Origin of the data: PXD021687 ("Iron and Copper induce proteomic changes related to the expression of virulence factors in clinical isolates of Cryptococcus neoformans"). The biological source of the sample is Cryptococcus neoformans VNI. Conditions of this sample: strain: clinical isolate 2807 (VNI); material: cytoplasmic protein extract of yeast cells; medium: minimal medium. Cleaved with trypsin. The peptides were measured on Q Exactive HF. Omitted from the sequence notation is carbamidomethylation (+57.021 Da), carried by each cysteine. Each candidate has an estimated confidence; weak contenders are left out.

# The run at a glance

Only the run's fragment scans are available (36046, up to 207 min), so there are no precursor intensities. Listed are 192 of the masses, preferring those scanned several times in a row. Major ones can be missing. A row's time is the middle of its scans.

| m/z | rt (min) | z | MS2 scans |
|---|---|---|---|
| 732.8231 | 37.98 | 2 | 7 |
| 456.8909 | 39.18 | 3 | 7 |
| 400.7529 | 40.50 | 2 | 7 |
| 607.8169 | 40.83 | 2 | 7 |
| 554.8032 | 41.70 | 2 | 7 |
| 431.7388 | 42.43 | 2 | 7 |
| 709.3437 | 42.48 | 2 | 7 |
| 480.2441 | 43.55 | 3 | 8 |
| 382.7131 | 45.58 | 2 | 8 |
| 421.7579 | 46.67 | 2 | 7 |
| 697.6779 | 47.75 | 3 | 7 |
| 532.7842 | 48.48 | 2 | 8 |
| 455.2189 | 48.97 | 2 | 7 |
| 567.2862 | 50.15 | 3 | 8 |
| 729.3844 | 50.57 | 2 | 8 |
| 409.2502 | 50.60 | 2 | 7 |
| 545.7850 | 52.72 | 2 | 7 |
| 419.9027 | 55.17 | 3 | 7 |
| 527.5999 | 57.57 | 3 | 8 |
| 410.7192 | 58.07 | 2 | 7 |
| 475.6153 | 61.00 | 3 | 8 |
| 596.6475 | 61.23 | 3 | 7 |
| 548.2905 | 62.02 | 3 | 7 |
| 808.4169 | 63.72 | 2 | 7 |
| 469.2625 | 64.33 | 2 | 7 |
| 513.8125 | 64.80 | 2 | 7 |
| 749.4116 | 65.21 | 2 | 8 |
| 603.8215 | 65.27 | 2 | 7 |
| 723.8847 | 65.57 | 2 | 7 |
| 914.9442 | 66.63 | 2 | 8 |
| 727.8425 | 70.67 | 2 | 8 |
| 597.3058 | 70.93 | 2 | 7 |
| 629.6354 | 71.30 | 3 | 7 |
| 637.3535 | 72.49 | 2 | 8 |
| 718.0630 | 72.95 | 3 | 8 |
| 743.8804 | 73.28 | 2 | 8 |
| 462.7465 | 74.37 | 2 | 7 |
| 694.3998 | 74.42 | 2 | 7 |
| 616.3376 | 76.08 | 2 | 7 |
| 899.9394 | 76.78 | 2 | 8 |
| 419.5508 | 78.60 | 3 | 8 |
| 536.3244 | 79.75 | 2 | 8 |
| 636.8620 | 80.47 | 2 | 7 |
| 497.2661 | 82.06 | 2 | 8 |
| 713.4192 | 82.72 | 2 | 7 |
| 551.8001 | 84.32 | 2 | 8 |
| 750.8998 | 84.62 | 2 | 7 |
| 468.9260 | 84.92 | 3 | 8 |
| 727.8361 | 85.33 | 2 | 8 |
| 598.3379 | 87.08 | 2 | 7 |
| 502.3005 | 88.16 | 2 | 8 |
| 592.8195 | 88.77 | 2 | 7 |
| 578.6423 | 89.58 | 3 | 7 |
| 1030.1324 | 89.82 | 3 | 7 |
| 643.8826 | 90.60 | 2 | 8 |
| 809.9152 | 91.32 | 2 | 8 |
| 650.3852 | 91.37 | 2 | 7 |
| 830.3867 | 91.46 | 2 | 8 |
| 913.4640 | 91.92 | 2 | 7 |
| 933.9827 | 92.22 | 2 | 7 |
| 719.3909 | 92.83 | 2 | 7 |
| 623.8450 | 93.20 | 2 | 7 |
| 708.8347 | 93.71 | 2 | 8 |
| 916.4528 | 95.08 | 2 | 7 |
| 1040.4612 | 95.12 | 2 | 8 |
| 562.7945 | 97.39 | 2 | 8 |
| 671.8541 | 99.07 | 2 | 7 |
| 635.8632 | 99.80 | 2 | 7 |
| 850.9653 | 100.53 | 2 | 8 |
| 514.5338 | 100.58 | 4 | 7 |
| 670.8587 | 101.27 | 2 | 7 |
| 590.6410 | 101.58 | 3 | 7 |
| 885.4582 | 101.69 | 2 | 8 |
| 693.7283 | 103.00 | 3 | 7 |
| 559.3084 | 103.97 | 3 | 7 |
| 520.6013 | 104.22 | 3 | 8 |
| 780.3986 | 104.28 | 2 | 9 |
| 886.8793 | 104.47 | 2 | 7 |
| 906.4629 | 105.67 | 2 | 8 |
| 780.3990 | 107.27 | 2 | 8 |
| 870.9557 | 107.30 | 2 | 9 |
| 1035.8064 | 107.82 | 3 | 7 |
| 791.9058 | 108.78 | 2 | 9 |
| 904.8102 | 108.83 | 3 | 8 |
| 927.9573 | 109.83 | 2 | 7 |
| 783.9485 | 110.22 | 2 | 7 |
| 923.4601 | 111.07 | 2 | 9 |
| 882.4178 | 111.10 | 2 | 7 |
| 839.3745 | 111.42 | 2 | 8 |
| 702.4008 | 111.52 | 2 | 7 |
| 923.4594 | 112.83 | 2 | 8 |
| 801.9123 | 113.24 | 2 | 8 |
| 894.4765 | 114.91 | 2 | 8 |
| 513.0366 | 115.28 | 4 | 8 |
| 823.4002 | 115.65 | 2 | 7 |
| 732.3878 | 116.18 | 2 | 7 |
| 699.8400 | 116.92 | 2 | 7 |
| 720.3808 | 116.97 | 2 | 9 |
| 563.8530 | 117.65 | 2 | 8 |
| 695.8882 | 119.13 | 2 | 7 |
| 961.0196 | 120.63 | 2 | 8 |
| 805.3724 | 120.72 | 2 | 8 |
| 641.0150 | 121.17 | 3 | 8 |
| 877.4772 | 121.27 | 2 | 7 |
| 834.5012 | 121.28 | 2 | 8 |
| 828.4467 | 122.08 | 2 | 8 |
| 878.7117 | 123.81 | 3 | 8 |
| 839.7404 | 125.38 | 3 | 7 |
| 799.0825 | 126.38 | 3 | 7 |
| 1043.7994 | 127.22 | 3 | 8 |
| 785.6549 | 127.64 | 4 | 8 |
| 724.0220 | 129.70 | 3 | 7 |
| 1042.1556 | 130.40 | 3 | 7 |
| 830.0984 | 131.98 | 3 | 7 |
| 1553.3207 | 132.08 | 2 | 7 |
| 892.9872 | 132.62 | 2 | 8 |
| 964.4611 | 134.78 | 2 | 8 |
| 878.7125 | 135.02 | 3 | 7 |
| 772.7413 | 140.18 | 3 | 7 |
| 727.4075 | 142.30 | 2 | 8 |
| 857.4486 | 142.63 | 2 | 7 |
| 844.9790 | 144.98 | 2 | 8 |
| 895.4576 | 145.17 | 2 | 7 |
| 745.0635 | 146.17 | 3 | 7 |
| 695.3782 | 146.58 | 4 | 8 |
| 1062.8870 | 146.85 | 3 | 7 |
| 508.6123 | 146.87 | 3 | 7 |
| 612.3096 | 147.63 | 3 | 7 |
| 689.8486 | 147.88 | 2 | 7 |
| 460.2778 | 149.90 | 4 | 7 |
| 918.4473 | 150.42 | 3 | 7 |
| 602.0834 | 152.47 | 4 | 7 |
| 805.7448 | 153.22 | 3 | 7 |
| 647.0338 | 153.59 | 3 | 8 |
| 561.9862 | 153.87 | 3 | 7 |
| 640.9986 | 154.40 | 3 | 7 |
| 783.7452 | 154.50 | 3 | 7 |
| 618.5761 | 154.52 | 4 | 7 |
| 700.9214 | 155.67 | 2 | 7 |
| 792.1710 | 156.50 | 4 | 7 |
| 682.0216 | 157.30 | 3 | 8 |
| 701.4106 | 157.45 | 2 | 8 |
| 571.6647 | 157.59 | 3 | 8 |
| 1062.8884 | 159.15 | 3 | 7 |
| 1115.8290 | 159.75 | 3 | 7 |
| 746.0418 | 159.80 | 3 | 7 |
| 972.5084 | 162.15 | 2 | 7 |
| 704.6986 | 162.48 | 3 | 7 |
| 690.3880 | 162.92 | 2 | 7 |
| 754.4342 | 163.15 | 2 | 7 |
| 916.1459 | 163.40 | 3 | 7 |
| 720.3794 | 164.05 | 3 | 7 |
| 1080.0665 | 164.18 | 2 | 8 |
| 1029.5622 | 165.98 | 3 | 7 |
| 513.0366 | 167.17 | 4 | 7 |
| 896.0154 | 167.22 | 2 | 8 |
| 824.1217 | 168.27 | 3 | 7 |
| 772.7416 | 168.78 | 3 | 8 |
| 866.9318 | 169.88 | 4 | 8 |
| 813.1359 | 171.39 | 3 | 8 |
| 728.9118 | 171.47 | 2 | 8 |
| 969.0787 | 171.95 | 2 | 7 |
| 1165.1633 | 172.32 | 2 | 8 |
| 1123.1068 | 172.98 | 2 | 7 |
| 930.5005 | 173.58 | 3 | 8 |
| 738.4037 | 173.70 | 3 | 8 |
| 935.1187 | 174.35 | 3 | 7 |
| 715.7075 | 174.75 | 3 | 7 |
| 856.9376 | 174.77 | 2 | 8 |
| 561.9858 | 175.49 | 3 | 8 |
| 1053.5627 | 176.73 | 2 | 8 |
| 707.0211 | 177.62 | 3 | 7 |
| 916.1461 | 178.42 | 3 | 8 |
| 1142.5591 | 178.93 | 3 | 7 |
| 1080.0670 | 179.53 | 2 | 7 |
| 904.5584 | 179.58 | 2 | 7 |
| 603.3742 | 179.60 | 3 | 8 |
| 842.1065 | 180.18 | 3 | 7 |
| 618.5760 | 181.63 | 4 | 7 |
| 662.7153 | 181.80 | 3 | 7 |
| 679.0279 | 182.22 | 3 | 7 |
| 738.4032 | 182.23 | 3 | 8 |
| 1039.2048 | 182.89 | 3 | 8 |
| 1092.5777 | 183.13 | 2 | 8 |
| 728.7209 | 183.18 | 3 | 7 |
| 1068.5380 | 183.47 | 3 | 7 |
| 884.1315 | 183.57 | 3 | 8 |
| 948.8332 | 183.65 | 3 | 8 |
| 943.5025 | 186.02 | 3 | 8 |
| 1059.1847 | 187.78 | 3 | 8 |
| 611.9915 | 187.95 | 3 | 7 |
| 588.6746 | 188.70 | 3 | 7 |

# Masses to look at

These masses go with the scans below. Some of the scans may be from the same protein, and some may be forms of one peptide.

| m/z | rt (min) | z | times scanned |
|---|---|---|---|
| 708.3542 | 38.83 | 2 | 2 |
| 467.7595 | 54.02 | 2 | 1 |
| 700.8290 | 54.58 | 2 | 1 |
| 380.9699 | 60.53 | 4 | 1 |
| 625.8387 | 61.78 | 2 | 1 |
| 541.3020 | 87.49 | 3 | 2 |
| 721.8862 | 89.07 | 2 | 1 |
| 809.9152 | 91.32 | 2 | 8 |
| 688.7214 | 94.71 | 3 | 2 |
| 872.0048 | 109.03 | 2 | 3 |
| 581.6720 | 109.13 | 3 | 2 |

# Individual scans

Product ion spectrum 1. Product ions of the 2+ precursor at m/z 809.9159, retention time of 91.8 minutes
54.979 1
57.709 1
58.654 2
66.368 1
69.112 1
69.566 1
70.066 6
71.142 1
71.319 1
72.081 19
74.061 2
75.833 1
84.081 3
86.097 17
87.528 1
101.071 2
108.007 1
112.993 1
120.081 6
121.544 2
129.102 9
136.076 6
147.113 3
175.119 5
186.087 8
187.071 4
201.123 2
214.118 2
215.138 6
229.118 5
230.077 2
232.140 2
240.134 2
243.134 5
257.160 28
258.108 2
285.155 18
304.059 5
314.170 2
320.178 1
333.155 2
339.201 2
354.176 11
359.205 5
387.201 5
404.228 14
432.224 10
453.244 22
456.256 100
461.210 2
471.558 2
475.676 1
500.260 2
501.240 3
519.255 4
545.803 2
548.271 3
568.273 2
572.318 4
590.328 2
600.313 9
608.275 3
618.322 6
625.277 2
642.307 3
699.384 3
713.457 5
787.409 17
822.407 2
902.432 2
Identified fragments: 175.119 [y1]; 359.205 [y3]; 456.256 [y4]; 787.409 [y7]; 902.432 [y8]; 186.087 [b3]; 285.155 [b4]; 432.224 [b5]; 519.255 [b6]; 618.322 [b7]; 501.240 [b6-H2O]; 600.313 [b7-H2O]; 699.384 [b8-H2O]; 101.071 [a2]; 257.160 [a4]; 404.228 [a5]; 590.328 [a7]; 214.118 [internal GGV]; 314.170 [internal VVD]; 70.066 [Imm-P]; 72.081 [Imm-V]; 120.081 [Imm-F]; 136.076 [Imm-Y]
Call: AGGVFSVVDPAYPPSR 99%
From: Alpha-aminoadipate reductase (CNAG_03588, J9VYK4)

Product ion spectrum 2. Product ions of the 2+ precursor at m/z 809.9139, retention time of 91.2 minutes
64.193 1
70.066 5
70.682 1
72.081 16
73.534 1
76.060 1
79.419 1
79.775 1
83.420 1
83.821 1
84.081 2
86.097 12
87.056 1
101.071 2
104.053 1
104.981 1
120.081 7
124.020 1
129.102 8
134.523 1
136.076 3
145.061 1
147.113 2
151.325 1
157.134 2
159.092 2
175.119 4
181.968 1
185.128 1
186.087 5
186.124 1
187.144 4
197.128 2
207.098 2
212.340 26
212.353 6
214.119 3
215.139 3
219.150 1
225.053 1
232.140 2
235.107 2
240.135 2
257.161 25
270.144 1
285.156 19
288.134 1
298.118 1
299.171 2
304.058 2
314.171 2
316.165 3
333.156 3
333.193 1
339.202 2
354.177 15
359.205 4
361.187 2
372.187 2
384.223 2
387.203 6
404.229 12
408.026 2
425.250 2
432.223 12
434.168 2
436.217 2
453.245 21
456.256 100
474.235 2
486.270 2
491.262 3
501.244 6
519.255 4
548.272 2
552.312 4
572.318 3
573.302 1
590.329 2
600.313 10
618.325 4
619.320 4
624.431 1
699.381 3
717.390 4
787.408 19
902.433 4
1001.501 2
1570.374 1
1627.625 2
Same precursor as scan 1. Recurring here: scan 1's b5, b6, b7, y1, y3, y4, y7 and y8.
Identified fragments: 175.119 [y1]; 359.205 [y3]; 456.256 [y4]; 619.320 [y5]; 787.408 [y7]; 902.433 [y8]; 1001.501 [y9]; 186.087 [b3]; 285.156 [b4]; 432.223 [b5]; 519.255 [b6]; 618.325 [b7]; 717.390 [b8]; 501.244 [b6-H2O]; 600.313 [b7-H2O]; 699.381 [b8-H2O]; 101.071 [a2]; 257.161 [a4]; 404.229 [a5]; 491.262 [a6]; 590.329 [a7]; 214.119 [internal GGV]; 235.107 [internal FS]; 314.171 [internal VVD]; 361.187 [internal GGVF]; 70.066 [Imm-P]; 72.081 [Imm-V]; 120.081 [Imm-F]; 136.076 [Imm-Y]
Call: AGGVFSVVDPAYPPSR 99%
From: Alpha-aminoadipate reductase (CNAG_03588, J9VYK4)

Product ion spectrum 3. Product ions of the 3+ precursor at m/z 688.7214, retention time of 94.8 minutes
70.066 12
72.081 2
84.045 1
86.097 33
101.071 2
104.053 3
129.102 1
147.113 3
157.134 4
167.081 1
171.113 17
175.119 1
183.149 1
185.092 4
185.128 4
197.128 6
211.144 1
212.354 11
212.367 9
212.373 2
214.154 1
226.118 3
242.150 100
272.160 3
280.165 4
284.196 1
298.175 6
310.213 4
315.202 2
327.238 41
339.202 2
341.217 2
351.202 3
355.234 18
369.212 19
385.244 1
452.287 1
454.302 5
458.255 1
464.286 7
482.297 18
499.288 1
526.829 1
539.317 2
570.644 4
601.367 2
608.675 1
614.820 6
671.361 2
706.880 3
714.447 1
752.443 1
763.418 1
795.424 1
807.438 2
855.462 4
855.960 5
Identified fragments: 147.113 [y1]; 315.202 [y3]; 499.288 [y5]; 752.443 [y7]; 458.255 [y8 2+]; 614.820 [y11 2+]; 671.361 [y12 2+]; 706.880 [y13 2+]; 763.418 [y14 2+]; 855.462 [y16 2+]; 171.113 [b2]; 242.150 [b3]; 355.234 [b4]; 452.287 [b5]; 539.317 [b6]; 129.102 [y1-H2O]; 298.175 [y3-NH3]; 214.154 [a3]; 327.238 [a4]; 157.134 [internal AL-CO]; 167.081 [internal PS-H2O]; 183.149 [internal LP-CO]; 185.092 [internal PS]; 185.128 [internal AL]; 211.144 [internal LP]; 272.160 [internal SLA]; 339.202 [internal GALP]; 369.212 [internal ALPS]; 385.244 [internal SLAL]; 482.297 [internal PSLAL]; 70.066 [Imm-P]; 86.097 [Imm-L/I]; 855.960 [y16 2+ iso1]
Call: LGALPSLALPTDYPRPSPAK 99%
From: Alpha-aminoadipate reductase (CNAG_03588, J9VYK4)

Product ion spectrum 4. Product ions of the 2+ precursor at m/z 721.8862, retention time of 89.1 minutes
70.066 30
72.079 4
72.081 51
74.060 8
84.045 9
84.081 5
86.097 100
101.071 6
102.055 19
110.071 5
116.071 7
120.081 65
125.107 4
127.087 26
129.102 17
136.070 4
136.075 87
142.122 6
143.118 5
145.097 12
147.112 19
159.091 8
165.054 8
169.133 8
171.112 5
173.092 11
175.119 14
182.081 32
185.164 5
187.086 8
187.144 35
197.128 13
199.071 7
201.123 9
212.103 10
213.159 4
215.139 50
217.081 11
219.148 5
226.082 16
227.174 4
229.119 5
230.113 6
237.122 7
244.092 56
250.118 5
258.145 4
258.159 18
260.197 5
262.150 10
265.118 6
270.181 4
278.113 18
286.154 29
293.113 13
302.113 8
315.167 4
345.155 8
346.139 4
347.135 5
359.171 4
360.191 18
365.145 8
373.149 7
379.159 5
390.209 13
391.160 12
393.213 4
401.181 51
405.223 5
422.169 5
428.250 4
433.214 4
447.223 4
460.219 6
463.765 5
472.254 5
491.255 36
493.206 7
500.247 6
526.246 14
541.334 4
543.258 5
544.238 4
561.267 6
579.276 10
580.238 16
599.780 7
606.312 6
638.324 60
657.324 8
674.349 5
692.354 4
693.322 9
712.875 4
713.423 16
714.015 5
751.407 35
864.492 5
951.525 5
Identified fragments: 175.119 [y1]; 262.150 [y2]; 390.209 [y3]; 491.255 [y4]; 638.324 [y5]; 751.407 [y6]; 864.492 [y7]; 951.525 [y8]; 215.139 [b2]; 579.276 [b5]; 692.354 [b6]; 197.128 [b2-H2O]; 360.191 [b3-H2O]; 561.267 [b5-H2O]; 674.349 [b6-H2O]; 187.144 [a2]; 712.875 [precursor-H2O 2+]; 201.123 [internal SL]; 212.103 [internal TQ-H2O]; 227.174 [internal LL]; 230.113 [internal TQ]; 237.122 [internal TY-CO]; 250.118 [internal YN-CO]; 265.118 [internal TY]; 278.113 [internal YN]; 315.167 [internal NSL]; 347.135 [internal YNS-H2O]; 365.145 [internal YNS]; 379.159 [internal TYN]; 428.250 [internal NSLL]; 74.060 [Imm-T]; 84.045 [Imm-Q-NH3]; 86.097 [Imm-L/I]; 101.071 [Imm-Q]; 120.081 [Imm-F]; 136.075 [Imm-Y]
Call: LTYNSLLFTQSR 99%
From: Alpha-aminoadipate reductase (CNAG_03588, J9VYK4)

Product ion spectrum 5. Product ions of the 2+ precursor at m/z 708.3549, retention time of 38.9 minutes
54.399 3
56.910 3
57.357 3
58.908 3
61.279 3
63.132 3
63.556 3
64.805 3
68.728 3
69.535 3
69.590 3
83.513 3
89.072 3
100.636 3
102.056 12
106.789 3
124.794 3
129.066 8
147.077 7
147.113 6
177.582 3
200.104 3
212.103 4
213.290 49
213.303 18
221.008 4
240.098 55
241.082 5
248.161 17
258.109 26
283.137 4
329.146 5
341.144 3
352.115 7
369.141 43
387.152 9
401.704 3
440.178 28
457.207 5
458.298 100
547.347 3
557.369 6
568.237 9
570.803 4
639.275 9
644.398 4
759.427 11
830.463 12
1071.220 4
Identified fragments: 147.113 [y1]; 248.161 [y2]; 458.298 [y4]; 557.369 [y5]; 644.398 [y6]; 759.427 [y7]; 830.463 [y8]; 258.109 [b2]; 387.152 [b3]; 570.803 [y11-H2O 2+]; 240.098 [b2-H2O]; 241.082 [b2-NH3]; 369.141 [b3-H2O]; 440.178 [b4-H2O]; 568.237 [b5-H2O]; 639.275 [b6-H2O]; 102.056 [a1]; 200.104 [internal AQ]; 329.146 [internal QEA]; 457.207 [internal QEAQ]
Call: EQEAQADSVPITK 99%
From: Alpha-aminoadipate reductase (CNAG_03588, J9VYK4)

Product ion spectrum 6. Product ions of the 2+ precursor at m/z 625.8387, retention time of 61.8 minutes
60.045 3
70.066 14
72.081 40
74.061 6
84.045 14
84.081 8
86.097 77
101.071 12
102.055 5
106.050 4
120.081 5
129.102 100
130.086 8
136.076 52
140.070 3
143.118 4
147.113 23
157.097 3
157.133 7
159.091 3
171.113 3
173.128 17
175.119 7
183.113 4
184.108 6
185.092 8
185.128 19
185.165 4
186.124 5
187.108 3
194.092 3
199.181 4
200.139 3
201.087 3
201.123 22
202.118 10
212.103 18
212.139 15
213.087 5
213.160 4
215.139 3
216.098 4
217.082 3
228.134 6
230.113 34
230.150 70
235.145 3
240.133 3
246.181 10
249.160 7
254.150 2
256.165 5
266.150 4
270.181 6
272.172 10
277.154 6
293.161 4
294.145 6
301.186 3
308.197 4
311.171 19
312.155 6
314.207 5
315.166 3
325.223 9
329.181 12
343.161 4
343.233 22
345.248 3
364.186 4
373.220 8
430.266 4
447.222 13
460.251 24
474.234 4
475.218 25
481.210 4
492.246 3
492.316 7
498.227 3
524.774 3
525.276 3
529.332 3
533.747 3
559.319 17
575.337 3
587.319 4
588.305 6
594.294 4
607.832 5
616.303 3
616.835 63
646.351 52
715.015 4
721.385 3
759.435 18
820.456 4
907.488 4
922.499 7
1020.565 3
Identified fragments: 175.119 [y1]; 272.172 [y2]; 373.220 [y3]; 460.251 [y4]; 559.319 [y5]; 646.351 [y6]; 759.435 [y7]; 922.499 [y8]; 230.113 [b2]; 329.181 [b3]; 492.246 [b4]; 315.166 [y6-NH3 2+]; 212.103 [b2-H2O]; 213.087 [b2-NH3]; 311.171 [b3-H2O]; 312.155 [b3-NH3]; 474.234 [b4-H2O]; 475.218 [b4-NH3]; 587.319 [b5-H2O]; 588.305 [b5-NH3]; 101.071 [a1]; 202.118 [a2]; 301.186 [a3]; 616.835 [precursor-H2O 2+]; 173.128 [internal TV-CO]; 183.113 [internal TV-H2O]; 187.108 [internal SV]; 201.123 [internal TV]; 249.160 [internal YL-CO]; 277.154 [internal YL]; 364.186 [internal TVY]; 60.045 [Imm-S]; 70.066 [Imm-P]; 72.081 [Imm-V]; 74.061 [Imm-T]; 84.045 [Imm-Q-NH3]; 86.097 [Imm-L/I]; 136.076 [Imm-Y]
Call: QTVYLSVSTPR 99%
From: Alpha-aminoadipate reductase (CNAG_03588, J9VYK4)
Probably mixed in: TKLSVNDFVVK, 2+, precursor 625.36. Ions: 147.113 [y1]; 230.150 [b2]; 246.181 [y2]; 343.233 [b3]; 345.248 [y3]; 430.266 [b4]; 492.316 [y4]; 529.332 [b5]; 721.385 [y6]; 820.456 [y7]; 907.488 [y8]; 1020.565 [y9]

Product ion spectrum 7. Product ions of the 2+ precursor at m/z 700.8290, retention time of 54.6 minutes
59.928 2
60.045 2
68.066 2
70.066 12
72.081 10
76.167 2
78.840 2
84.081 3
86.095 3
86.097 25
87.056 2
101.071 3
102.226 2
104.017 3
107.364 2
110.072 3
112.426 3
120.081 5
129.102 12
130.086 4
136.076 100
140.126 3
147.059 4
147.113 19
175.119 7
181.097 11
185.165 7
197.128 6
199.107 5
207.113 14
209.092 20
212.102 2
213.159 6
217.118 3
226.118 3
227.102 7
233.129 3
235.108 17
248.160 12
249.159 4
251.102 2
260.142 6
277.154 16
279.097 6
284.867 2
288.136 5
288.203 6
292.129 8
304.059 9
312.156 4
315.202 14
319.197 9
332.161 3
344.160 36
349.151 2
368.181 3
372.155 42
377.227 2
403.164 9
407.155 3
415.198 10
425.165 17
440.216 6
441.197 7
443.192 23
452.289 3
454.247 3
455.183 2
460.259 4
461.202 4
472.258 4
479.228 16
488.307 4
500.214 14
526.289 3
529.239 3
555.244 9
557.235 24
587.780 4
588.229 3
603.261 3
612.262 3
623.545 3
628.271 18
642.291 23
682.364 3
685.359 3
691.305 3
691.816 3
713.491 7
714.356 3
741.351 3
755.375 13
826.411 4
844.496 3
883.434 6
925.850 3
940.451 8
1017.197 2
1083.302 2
Identified fragments: 147.113 [y1]; 248.160 [y2]; 319.197 [y3]; 479.228 [y4]; 642.291 [y5]; 755.375 [y6]; 826.411 [y7]; 883.434 [y8]; 940.451 [y9]; 587.780 [y11 2+]; 227.102 [b2]; 461.202 [b4]; 129.102 [y1-H2O]; 130.086 [y1-NH3]; 209.092 [b2-H2O]; 372.155 [b3-H2O]; 443.192 [b4-H2O]; 500.214 [b5-H2O]; 557.235 [b6-H2O]; 628.271 [b7-H2O]; 741.351 [b8-H2O]; 199.107 [a2]; 207.113 [internal YA-CO]; 235.108 [internal YA]; 249.159 [internal IY-CO]; 277.154 [internal IY]; 292.129 [internal YAG]; 332.161 [internal PYA]; 349.151 [internal YAGG]; 70.066 [Imm-P]; 84.081 [Imm-K-NH3]; 86.097 [Imm-L/I]; 136.076 [Imm-Y]
Call: EPYAGGAIYCATK 99%
From: Malonic semialdehyde reductase (CNAG_03623, J9VI95)

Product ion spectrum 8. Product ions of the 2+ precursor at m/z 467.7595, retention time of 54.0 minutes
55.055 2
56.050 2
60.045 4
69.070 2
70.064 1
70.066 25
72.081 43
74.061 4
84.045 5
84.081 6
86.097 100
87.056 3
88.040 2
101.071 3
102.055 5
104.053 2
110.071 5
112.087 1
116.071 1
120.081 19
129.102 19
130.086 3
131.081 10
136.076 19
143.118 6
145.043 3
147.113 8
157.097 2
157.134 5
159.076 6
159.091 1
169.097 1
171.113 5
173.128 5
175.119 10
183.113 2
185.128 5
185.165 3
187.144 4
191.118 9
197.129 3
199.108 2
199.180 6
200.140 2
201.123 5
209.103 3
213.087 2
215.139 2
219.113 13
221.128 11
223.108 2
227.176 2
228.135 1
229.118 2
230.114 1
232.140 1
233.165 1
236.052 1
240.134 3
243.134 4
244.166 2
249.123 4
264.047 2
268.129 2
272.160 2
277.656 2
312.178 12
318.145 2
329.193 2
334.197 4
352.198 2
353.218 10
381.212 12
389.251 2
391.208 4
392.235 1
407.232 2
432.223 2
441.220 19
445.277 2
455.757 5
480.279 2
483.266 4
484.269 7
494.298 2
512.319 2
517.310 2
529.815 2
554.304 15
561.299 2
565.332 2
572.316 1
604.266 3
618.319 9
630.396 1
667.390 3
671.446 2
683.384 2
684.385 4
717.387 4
Identified fragments: nothing assigned
Call: no reliable match

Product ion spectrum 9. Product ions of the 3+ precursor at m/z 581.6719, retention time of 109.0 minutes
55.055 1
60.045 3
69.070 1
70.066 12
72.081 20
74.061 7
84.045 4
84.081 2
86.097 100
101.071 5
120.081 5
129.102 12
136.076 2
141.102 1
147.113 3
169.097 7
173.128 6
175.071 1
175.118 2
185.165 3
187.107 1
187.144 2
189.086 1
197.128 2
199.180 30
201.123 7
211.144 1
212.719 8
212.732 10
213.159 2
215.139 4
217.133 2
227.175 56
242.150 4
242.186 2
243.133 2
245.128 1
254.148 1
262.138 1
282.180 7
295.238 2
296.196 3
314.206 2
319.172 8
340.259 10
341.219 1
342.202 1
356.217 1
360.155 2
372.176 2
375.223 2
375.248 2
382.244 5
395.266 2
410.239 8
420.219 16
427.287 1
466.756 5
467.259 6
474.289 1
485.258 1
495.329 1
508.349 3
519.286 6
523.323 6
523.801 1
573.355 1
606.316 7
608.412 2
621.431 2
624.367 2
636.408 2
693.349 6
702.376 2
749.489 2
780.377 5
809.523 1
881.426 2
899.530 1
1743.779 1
Identified fragments: 175.118 [y1]; 319.172 [y3]; 420.219 [y4]; 519.286 [y5]; 606.316 [y6]; 693.349 [y7]; 780.377 [y8]; 881.426 [y9]; 702.376 [y14 2+]; 227.175 [b2]; 340.259 [b3]; 508.349 [b5]; 621.431 [b6]; 749.489 [b7]; 199.180 [a2]; 141.102 [internal PA-CO]; 169.097 [internal PA]; 175.071 [internal SS]; 187.107 [internal SV]; 187.144 [internal LT-CO]; 189.086 [internal TS]; 197.128 [internal LT-H2O]; 211.144 [internal IP]; 215.139 [internal LT]; 242.150 [internal IQ]; 282.180 [internal IPA]; 395.266 [internal LIPA]; 410.239 [internal PAIQ]; 523.323 [internal PAIQL]; 624.367 [internal PAIQLT]; 60.045 [Imm-S]; 70.066 [Imm-P]; 72.081 [Imm-V]; 74.061 [Imm-T]; 84.045 [Imm-Q-NH3]; 86.097 [Imm-L/I]; 101.071 [Imm-Q]
Call: LLIPAIQLTSSSVTGSR 99%
From: Alpha-aminoadipate reductase (CNAG_03588, J9VYK4)
Probably mixed in: LSLIKPGVPFDVVLDK, 3+, precursor 580.68. Ions: 147.113 [y1]; 201.123 [b2]; 262.138 [y2]; 314.206 [b3]; 375.223 [y3]; 427.287 [b4]; 474.289 [y4]; 573.355 [y5]

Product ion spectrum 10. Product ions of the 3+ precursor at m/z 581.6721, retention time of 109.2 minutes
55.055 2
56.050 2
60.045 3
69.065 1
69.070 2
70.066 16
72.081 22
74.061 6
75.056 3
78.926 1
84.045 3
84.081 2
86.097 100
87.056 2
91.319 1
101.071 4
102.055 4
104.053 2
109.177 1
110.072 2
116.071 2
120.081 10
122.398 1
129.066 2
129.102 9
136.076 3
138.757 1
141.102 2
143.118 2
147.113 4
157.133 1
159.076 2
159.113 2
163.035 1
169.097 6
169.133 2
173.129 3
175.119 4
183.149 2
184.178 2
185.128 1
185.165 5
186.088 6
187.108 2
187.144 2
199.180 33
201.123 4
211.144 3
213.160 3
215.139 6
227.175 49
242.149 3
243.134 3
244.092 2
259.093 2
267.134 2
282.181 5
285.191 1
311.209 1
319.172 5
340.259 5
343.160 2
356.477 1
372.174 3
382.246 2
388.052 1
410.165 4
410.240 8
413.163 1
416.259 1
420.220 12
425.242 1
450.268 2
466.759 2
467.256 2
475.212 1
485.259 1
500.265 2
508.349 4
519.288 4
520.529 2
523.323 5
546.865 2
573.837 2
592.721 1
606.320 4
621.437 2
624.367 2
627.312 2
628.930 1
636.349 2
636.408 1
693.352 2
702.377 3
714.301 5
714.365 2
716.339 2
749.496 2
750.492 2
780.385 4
The same precursor as scan 9 and at about the same time. The peaks in common include scan 9's y1, y3, y4, y5, y6, y7, y8 and y14 2+.
Identified fragments: 175.119 [y1]; 319.172 [y3]; 420.220 [y4]; 519.288 [y5]; 606.320 [y6]; 693.352 [y7]; 780.385 [y8]; 702.377 [y14 2+]; 227.175 [b2]; 340.259 [b3]; 508.349 [b5]; 621.437 [b6]; 749.496 [b7]; 199.180 [a2]; 141.102 [internal PA-CO]; 157.133 [internal AI-CO]; 159.076 [internal TG]; 159.113 [internal SV-CO]; 169.097 [internal PA]; 173.129 [internal VT-CO]; 183.149 [internal IP-CO]; 185.128 [internal AI]; 187.108 [internal SV]; 187.144 [internal LT-CO]; 201.123 [internal VT]; 211.144 [internal IP]; 215.139 [internal LT]; 242.149 [internal IQ]; 282.181 [internal IPA]; 410.240 [internal PAIQ]; 523.323 [internal PAIQL]; 624.367 [internal PAIQLT]; 60.045 [Imm-S]; 70.066 [Imm-P]; 72.081 [Imm-V]; 74.061 [Imm-T]; 84.045 [Imm-Q-NH3]; 86.097 [Imm-L/I]; 101.071 [Imm-Q]
Call: LLIPAIQLTSSSVTGSR 99%
From: Alpha-aminoadipate reductase (CNAG_03588, J9VYK4)

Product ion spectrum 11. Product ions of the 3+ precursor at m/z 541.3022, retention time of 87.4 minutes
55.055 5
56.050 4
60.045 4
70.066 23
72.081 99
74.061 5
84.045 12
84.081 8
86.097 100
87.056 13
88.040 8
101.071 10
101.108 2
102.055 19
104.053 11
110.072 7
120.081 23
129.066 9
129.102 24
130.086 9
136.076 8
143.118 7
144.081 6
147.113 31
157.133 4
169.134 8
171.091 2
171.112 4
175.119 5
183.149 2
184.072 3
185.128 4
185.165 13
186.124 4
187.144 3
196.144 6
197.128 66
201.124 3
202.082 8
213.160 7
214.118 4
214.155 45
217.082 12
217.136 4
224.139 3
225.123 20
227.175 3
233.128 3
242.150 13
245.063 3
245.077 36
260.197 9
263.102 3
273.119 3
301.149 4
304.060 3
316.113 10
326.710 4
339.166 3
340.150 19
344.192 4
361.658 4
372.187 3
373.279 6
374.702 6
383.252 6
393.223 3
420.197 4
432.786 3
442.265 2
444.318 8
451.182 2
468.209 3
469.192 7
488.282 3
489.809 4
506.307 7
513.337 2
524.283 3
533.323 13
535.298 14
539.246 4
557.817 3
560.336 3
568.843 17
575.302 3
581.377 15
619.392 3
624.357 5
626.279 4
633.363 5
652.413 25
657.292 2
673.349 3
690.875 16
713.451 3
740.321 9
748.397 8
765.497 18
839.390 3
Identified fragments: 147.113 [y1]; 74.061 [y1 2+]; 260.197 [y2]; 373.279 [y3]; 187.144 [y3 2+]; 444.318 [y4]; 581.377 [y5]; 652.413 [y6]; 326.710 [y6 2+]; 765.497 [y7]; 383.252 [y7 2+]; 432.786 [y8 2+]; 489.809 [y9 2+]; 533.323 [y10 2+]; 568.843 [y11 2+]; 633.363 [y12 2+]; 690.875 [y13 2+]; 242.150 [b2]; 129.102 [y1-H2O]; 130.086 [y1-NH3]; 624.357 [y12-H2O 2+]; 224.139 [b2-H2O]; 225.123 [b2-NH3]; 339.166 [b3-H2O]; 340.150 [b3-NH3]; 468.209 [b4-H2O]; 469.192 [b4-NH3]; 539.246 [b5-H2O]; 626.279 [b6-H2O]; 740.321 [b7-H2O]; 839.390 [b8-H2O]; 101.071 [a1]; 214.155 [a2]; 535.298 [precursor-H2O 3+]; 157.133 [internal LA-CO]; 184.072 [internal SN-H2O]; 185.128 [internal LA]; 185.165 [internal VL-CO]; 186.124 [internal NV-CO]; 202.082 [internal SN]; 213.160 [internal VL]; 214.118 [internal NV]; 217.082 [internal DE-CO]; 227.175 [internal LL]; 245.077 [internal DE]; 273.119 [internal ASN]; 301.149 [internal SNV]; 316.113 [internal DEA]; 372.187 [internal ASNV]; 393.223 [internal LAHA]; 60.045 [Imm-S]; 72.081 [Imm-V]; 84.045 [Imm-E-H2O]; 84.081 [Imm-K-NH3]; 86.097 [Imm-L/I]; 87.056 [Imm-N]; 88.040 [Imm-D]; 101.108 [Imm-K]; 102.055 [Imm-E]; 110.072 [Imm-H]
Call: QIDEASNVLAHALLK 99%
From: Alpha-aminoadipate reductase (CNAG_03588, J9VYK4)

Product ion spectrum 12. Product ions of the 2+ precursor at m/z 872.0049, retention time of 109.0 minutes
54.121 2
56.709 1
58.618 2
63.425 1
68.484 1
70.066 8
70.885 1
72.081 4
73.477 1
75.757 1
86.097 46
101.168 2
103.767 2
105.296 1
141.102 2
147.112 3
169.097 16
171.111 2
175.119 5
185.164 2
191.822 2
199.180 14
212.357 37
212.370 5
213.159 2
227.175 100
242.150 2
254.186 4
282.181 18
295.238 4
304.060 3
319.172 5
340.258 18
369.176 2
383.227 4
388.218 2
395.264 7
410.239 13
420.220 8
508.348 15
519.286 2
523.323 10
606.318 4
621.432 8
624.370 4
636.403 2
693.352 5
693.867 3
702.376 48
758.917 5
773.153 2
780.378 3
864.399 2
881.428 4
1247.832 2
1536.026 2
The same neutral mass as scan 10, at another charge and at about the same time. The peaks in common include that scan's y1, y3, y4, y5, y6, y7, y8 and y14 2+.
Identified fragments: 175.119 [y1]; 319.172 [y3]; 420.220 [y4]; 519.286 [y5]; 606.318 [y6]; 693.352 [y7]; 780.378 [y8]; 881.428 [y9]; 702.376 [y14 2+]; 758.917 [y15 2+]; 227.175 [b2]; 340.258 [b3]; 508.348 [b5]; 621.432 [b6]; 864.399 [y9-NH3]; 693.867 [y14-NH3 2+]; 199.180 [a2]; 141.102 [internal PA-CO]; 169.097 [internal PA]; 242.150 [internal IQ]; 282.181 [internal IPA]; 395.264 [internal LIPA]; 410.239 [internal PAIQ]; 523.323 [internal PAIQL]; 624.370 [internal PAIQLT]; 70.066 [Imm-P]; 72.081 [Imm-V]; 86.097 [Imm-L/I]
Call: LLIPAIQLTSSSVTGSR 99%
From: Alpha-aminoadipate reductase (CNAG_03588, J9VYK4)

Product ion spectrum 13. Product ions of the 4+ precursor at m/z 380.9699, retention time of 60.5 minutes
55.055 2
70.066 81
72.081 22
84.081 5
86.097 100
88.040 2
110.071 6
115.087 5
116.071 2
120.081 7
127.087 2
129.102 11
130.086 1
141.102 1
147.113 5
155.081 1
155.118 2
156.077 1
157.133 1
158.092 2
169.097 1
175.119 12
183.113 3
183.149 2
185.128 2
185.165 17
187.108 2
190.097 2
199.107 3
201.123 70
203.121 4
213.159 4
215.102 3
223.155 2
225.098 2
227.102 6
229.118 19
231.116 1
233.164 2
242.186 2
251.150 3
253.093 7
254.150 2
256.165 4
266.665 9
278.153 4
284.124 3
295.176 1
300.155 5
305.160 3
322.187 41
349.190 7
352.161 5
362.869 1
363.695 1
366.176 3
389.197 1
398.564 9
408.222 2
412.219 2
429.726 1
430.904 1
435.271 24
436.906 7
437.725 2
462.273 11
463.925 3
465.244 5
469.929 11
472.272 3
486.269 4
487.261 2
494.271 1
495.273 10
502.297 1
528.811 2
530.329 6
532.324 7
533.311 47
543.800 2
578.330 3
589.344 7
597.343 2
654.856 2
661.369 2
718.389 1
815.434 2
Identified fragments: 175.119 [y1]; 322.187 [y2]; 435.271 [y3]; 532.324 [y4]; 266.665 [y4 2+]; 589.344 [y5]; 295.176 [y5 2+]; 718.389 [y6]; 815.434 [y7]; 408.222 [y7 2+]; 472.272 [y8 2+]; 528.811 [y9 2+]; 597.343 [y10 2+]; 398.564 [y10 3+]; 654.856 [y11 2+]; 436.906 [y11 3+]; 469.929 [y12 3+]; 213.159 [b2]; 465.244 [b4]; 578.330 [b5]; 495.273 [b9 2+]; 543.800 [b10 2+]; 362.869 [b10 3+]; 158.092 [y1-NH3]; 305.160 [y2-NH3]; 486.269 [b9-H2O 2+]; 185.165 [a2]; 127.087 [internal GP-CO]; 155.081 [internal GP]; 187.108 [internal VD-CO]; 199.107 [internal PE-CO]; 215.102 [internal VD]; 223.155 [internal HI-CO]; 225.098 [internal DH-CO]; 227.102 [internal PE]; 242.186 [internal IK]; 251.150 [internal HI]; 253.093 [internal DH]; 284.124 [internal PEG]; 352.161 [internal VDH]; 366.176 [internal DHI]; 412.219 [internal KPEG]; 494.271 [internal DHIK]; 70.066 [Imm-P]; 72.081 [Imm-V]; 84.081 [Imm-K-NH3]; 86.097 [Imm-L/I]; 88.040 [Imm-D]; 110.071 [Imm-H]; 120.081 [Imm-F]
Call: LVDHIKPEGPLFR 99%
From: Alpha-aminoadipate reductase (CNAG_03588, J9VYK4)

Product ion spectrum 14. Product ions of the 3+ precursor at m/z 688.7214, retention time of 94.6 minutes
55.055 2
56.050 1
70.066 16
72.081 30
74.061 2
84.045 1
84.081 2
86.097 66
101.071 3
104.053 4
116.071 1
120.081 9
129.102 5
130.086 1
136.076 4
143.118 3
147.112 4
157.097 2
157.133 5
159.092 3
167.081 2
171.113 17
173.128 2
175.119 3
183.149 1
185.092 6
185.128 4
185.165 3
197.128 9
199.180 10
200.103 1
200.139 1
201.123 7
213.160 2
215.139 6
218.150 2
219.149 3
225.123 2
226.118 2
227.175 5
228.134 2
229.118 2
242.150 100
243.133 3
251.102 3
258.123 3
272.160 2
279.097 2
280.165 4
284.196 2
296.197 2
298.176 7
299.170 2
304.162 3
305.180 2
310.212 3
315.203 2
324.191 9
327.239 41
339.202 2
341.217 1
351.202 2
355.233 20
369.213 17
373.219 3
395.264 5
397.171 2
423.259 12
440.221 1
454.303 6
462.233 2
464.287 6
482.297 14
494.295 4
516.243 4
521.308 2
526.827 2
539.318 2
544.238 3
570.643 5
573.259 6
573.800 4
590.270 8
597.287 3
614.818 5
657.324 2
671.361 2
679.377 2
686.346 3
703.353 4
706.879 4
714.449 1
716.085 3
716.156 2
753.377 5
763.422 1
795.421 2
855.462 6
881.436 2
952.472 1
Same precursor as scan 3 and at about the same time. Recurring here: that scan's b6, y1, y3, y11 2+, y12 2+, y13 2+, y14 2+ and y16 2+.
Identified fragments: 147.112 [y1]; 74.061 [y1 2+]; 218.150 [y2]; 315.203 [y3]; 614.818 [y11 2+]; 671.361 [y12 2+]; 706.879 [y13 2+]; 763.422 [y14 2+]; 855.462 [y16 2+]; 171.113 [b2]; 242.150 [b3]; 355.233 [b4]; 539.318 [b6]; 129.102 [y1-H2O]; 130.086 [y1-NH3]; 200.139 [y2-H2O]; 201.123 [y2-NH3]; 298.176 [y3-NH3]; 521.308 [b6-H2O]; 143.118 [a2]; 327.239 [a4]; 157.097 [internal PS-CO]; 157.133 [internal AL-CO]; 167.081 [internal PS-H2O]; 185.092 [internal PS]; 185.128 [internal AL]; 251.102 [internal DY-CO]; 272.160 [internal SLA]; 279.097 [internal DY]; 339.202 [internal GALP]; 369.213 [internal ALPS]; 395.264 [internal LALP]; 482.297 [internal PSLAL]; 70.066 [Imm-P]; 84.081 [Imm-K-NH3]; 86.097 [Imm-L/I]; 136.076 [Imm-Y]
Call: LGALPSLALPTDYPRPSPAK 99%
From: Alpha-aminoadipate reductase (CNAG_03588, J9VYK4)

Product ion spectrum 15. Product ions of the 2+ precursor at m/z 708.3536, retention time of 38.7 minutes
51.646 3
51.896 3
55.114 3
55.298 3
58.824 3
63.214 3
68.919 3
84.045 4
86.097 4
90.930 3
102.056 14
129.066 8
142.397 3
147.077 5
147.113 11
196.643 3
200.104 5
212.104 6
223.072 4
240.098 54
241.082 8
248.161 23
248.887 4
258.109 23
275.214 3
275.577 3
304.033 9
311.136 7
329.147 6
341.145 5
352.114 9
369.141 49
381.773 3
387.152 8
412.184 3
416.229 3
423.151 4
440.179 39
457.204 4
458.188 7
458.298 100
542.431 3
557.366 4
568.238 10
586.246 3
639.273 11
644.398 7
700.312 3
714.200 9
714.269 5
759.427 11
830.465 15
The same precursor as scan 5 and at about the same time. Shared peaks include that scan's b3, y1, y2, y4, y5, y6, y7 and y8.
Identified fragments: 147.113 [y1]; 248.161 [y2]; 458.298 [y4]; 557.366 [y5]; 644.398 [y6]; 759.427 [y7]; 830.465 [y8]; 258.109 [b2]; 387.152 [b3]; 458.188 [b4]; 586.246 [b5]; 240.098 [b2-H2O]; 241.082 [b2-NH3]; 369.141 [b3-H2O]; 440.179 [b4-H2O]; 568.238 [b5-H2O]; 639.273 [b6-H2O]; 102.056 [a1]; 200.104 [internal AQ]; 311.136 [internal QEA-H2O]; 329.147 [internal QEA]; 457.204 [internal QEAQ]; 84.045 [Imm-E-H2O]; 86.097 [Imm-L/I]
Call: EQEAQADSVPITK 99%
From: Alpha-aminoadipate reductase (CNAG_03588, J9VYK4)

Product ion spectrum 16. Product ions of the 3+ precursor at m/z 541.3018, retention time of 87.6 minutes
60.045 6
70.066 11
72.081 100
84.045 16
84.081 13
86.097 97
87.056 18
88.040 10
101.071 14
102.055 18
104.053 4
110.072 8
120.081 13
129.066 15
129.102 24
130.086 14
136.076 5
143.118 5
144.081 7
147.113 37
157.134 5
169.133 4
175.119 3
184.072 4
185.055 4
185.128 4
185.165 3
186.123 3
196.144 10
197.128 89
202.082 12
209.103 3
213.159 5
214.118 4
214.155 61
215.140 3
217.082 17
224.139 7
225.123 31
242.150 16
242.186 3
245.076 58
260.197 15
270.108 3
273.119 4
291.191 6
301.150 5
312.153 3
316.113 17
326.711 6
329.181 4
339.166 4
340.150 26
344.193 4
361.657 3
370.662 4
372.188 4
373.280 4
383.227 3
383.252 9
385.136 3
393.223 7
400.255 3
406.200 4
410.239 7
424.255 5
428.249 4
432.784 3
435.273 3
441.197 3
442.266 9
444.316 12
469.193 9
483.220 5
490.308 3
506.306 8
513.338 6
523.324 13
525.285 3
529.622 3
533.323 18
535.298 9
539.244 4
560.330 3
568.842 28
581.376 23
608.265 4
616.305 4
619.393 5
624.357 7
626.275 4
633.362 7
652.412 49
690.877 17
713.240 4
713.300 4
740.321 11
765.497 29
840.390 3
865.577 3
Same precursor as scan 11 and at about the same time. Shared peaks include scan 11's y6 2+, y7, y7 2+, y8 2+, y10 2+, y11 2+, y12 2+ and y13 2+.
Identified fragments: 147.113 [y1]; 260.197 [y2]; 373.280 [y3]; 444.316 [y4]; 581.376 [y5]; 291.191 [y5 2+]; 652.412 [y6]; 326.711 [y6 2+]; 765.497 [y7]; 383.252 [y7 2+]; 432.784 [y8 2+]; 533.323 [y10 2+]; 568.842 [y11 2+]; 633.362 [y12 2+]; 690.877 [y13 2+]; 242.150 [b2]; 129.102 [y1-H2O]; 130.086 [y1-NH3]; 242.186 [y2-H2O]; 560.330 [y11-NH3 2+]; 624.357 [y12-H2O 2+]; 224.139 [b2-H2O]; 225.123 [b2-NH3]; 339.166 [b3-H2O]; 340.150 [b3-NH3]; 469.193 [b4-NH3]; 539.244 [b5-H2O]; 626.275 [b6-H2O]; 740.321 [b7-H2O]; 616.305 [b12-H2O 2+]; 101.071 [a1]; 214.155 [a2]; 329.181 [a3]; 535.298 [precursor-H2O 3+]; 157.134 [internal LA-CO]; 184.072 [internal SN-H2O]; 185.128 [internal LA]; 185.165 [internal VL-CO]; 186.123 [internal NV-CO]; 202.082 [internal SN]; 209.103 [internal AH]; 213.159 [internal VL]; 214.118 [internal NV]; 217.082 [internal DE-CO]; 245.076 [internal DE]; 273.119 [internal ASN]; 301.150 [internal SNV]; 316.113 [internal DEA]; 372.188 [internal ASNV]; 393.223 [internal LAHA]; 435.273 [internal HALL]; 60.045 [Imm-S]; 72.081 [Imm-V]; 84.045 [Imm-E-H2O]; 84.081 [Imm-K-NH3]; 86.097 [Imm-L/I]; 87.056 [Imm-N]; 88.040 [Imm-D]; 102.055 [Imm-E]; 110.072 [Imm-H]
Call: QIDEASNVLAHALLK 99%
From: Alpha-aminoadipate reductase (CNAG_03588, J9VYK4)

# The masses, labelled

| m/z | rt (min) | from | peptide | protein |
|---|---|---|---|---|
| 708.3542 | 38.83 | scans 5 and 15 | EQEAQADSVPITK | Alpha-aminoadipate reductase (J9VYK4) |
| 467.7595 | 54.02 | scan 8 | unknown | - |
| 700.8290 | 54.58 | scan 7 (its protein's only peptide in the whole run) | EPYAGGAIYCATK | Malonic semialdehyde reductase (J9VI95) (rests on one peptide) |
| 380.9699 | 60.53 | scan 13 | LVDHIKPEGPLFR | Alpha-aminoadipate reductase (J9VYK4) |
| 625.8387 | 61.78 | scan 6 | QTVYLSVSTPR | Alpha-aminoadipate reductase (J9VYK4) |
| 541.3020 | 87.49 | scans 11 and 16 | QIDEASNVLAHALLK | Alpha-aminoadipate reductase (J9VYK4) |
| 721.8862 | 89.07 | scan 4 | LTYNSLLFTQSR | Alpha-aminoadipate reductase (J9VYK4) |
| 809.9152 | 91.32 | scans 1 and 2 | AGGVFSVVDPAYPPSR | Alpha-aminoadipate reductase (J9VYK4) |
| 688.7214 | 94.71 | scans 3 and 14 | LGALPSLALPTDYPRPSPAK | Alpha-aminoadipate reductase (J9VYK4) |
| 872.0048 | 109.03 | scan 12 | LLIPAIQLTSSSVTGSR | Alpha-aminoadipate reductase (J9VYK4) |
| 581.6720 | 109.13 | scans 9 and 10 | LLIPAIQLTSSSVTGSR | Alpha-aminoadipate reductase (J9VYK4) |

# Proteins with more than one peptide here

- Scans 1, 2, 3, 4, 5, 6, 9, 10, 11, 12, 13, 14, 15 and 16: 8 peptides of Alpha-aminoadipate reductase (CNAG_03588, J9VYK4). These scans cover residues 24-43, 137-162, 208-219, 316-330, 359-385 and 412-428 of its 1409 residues.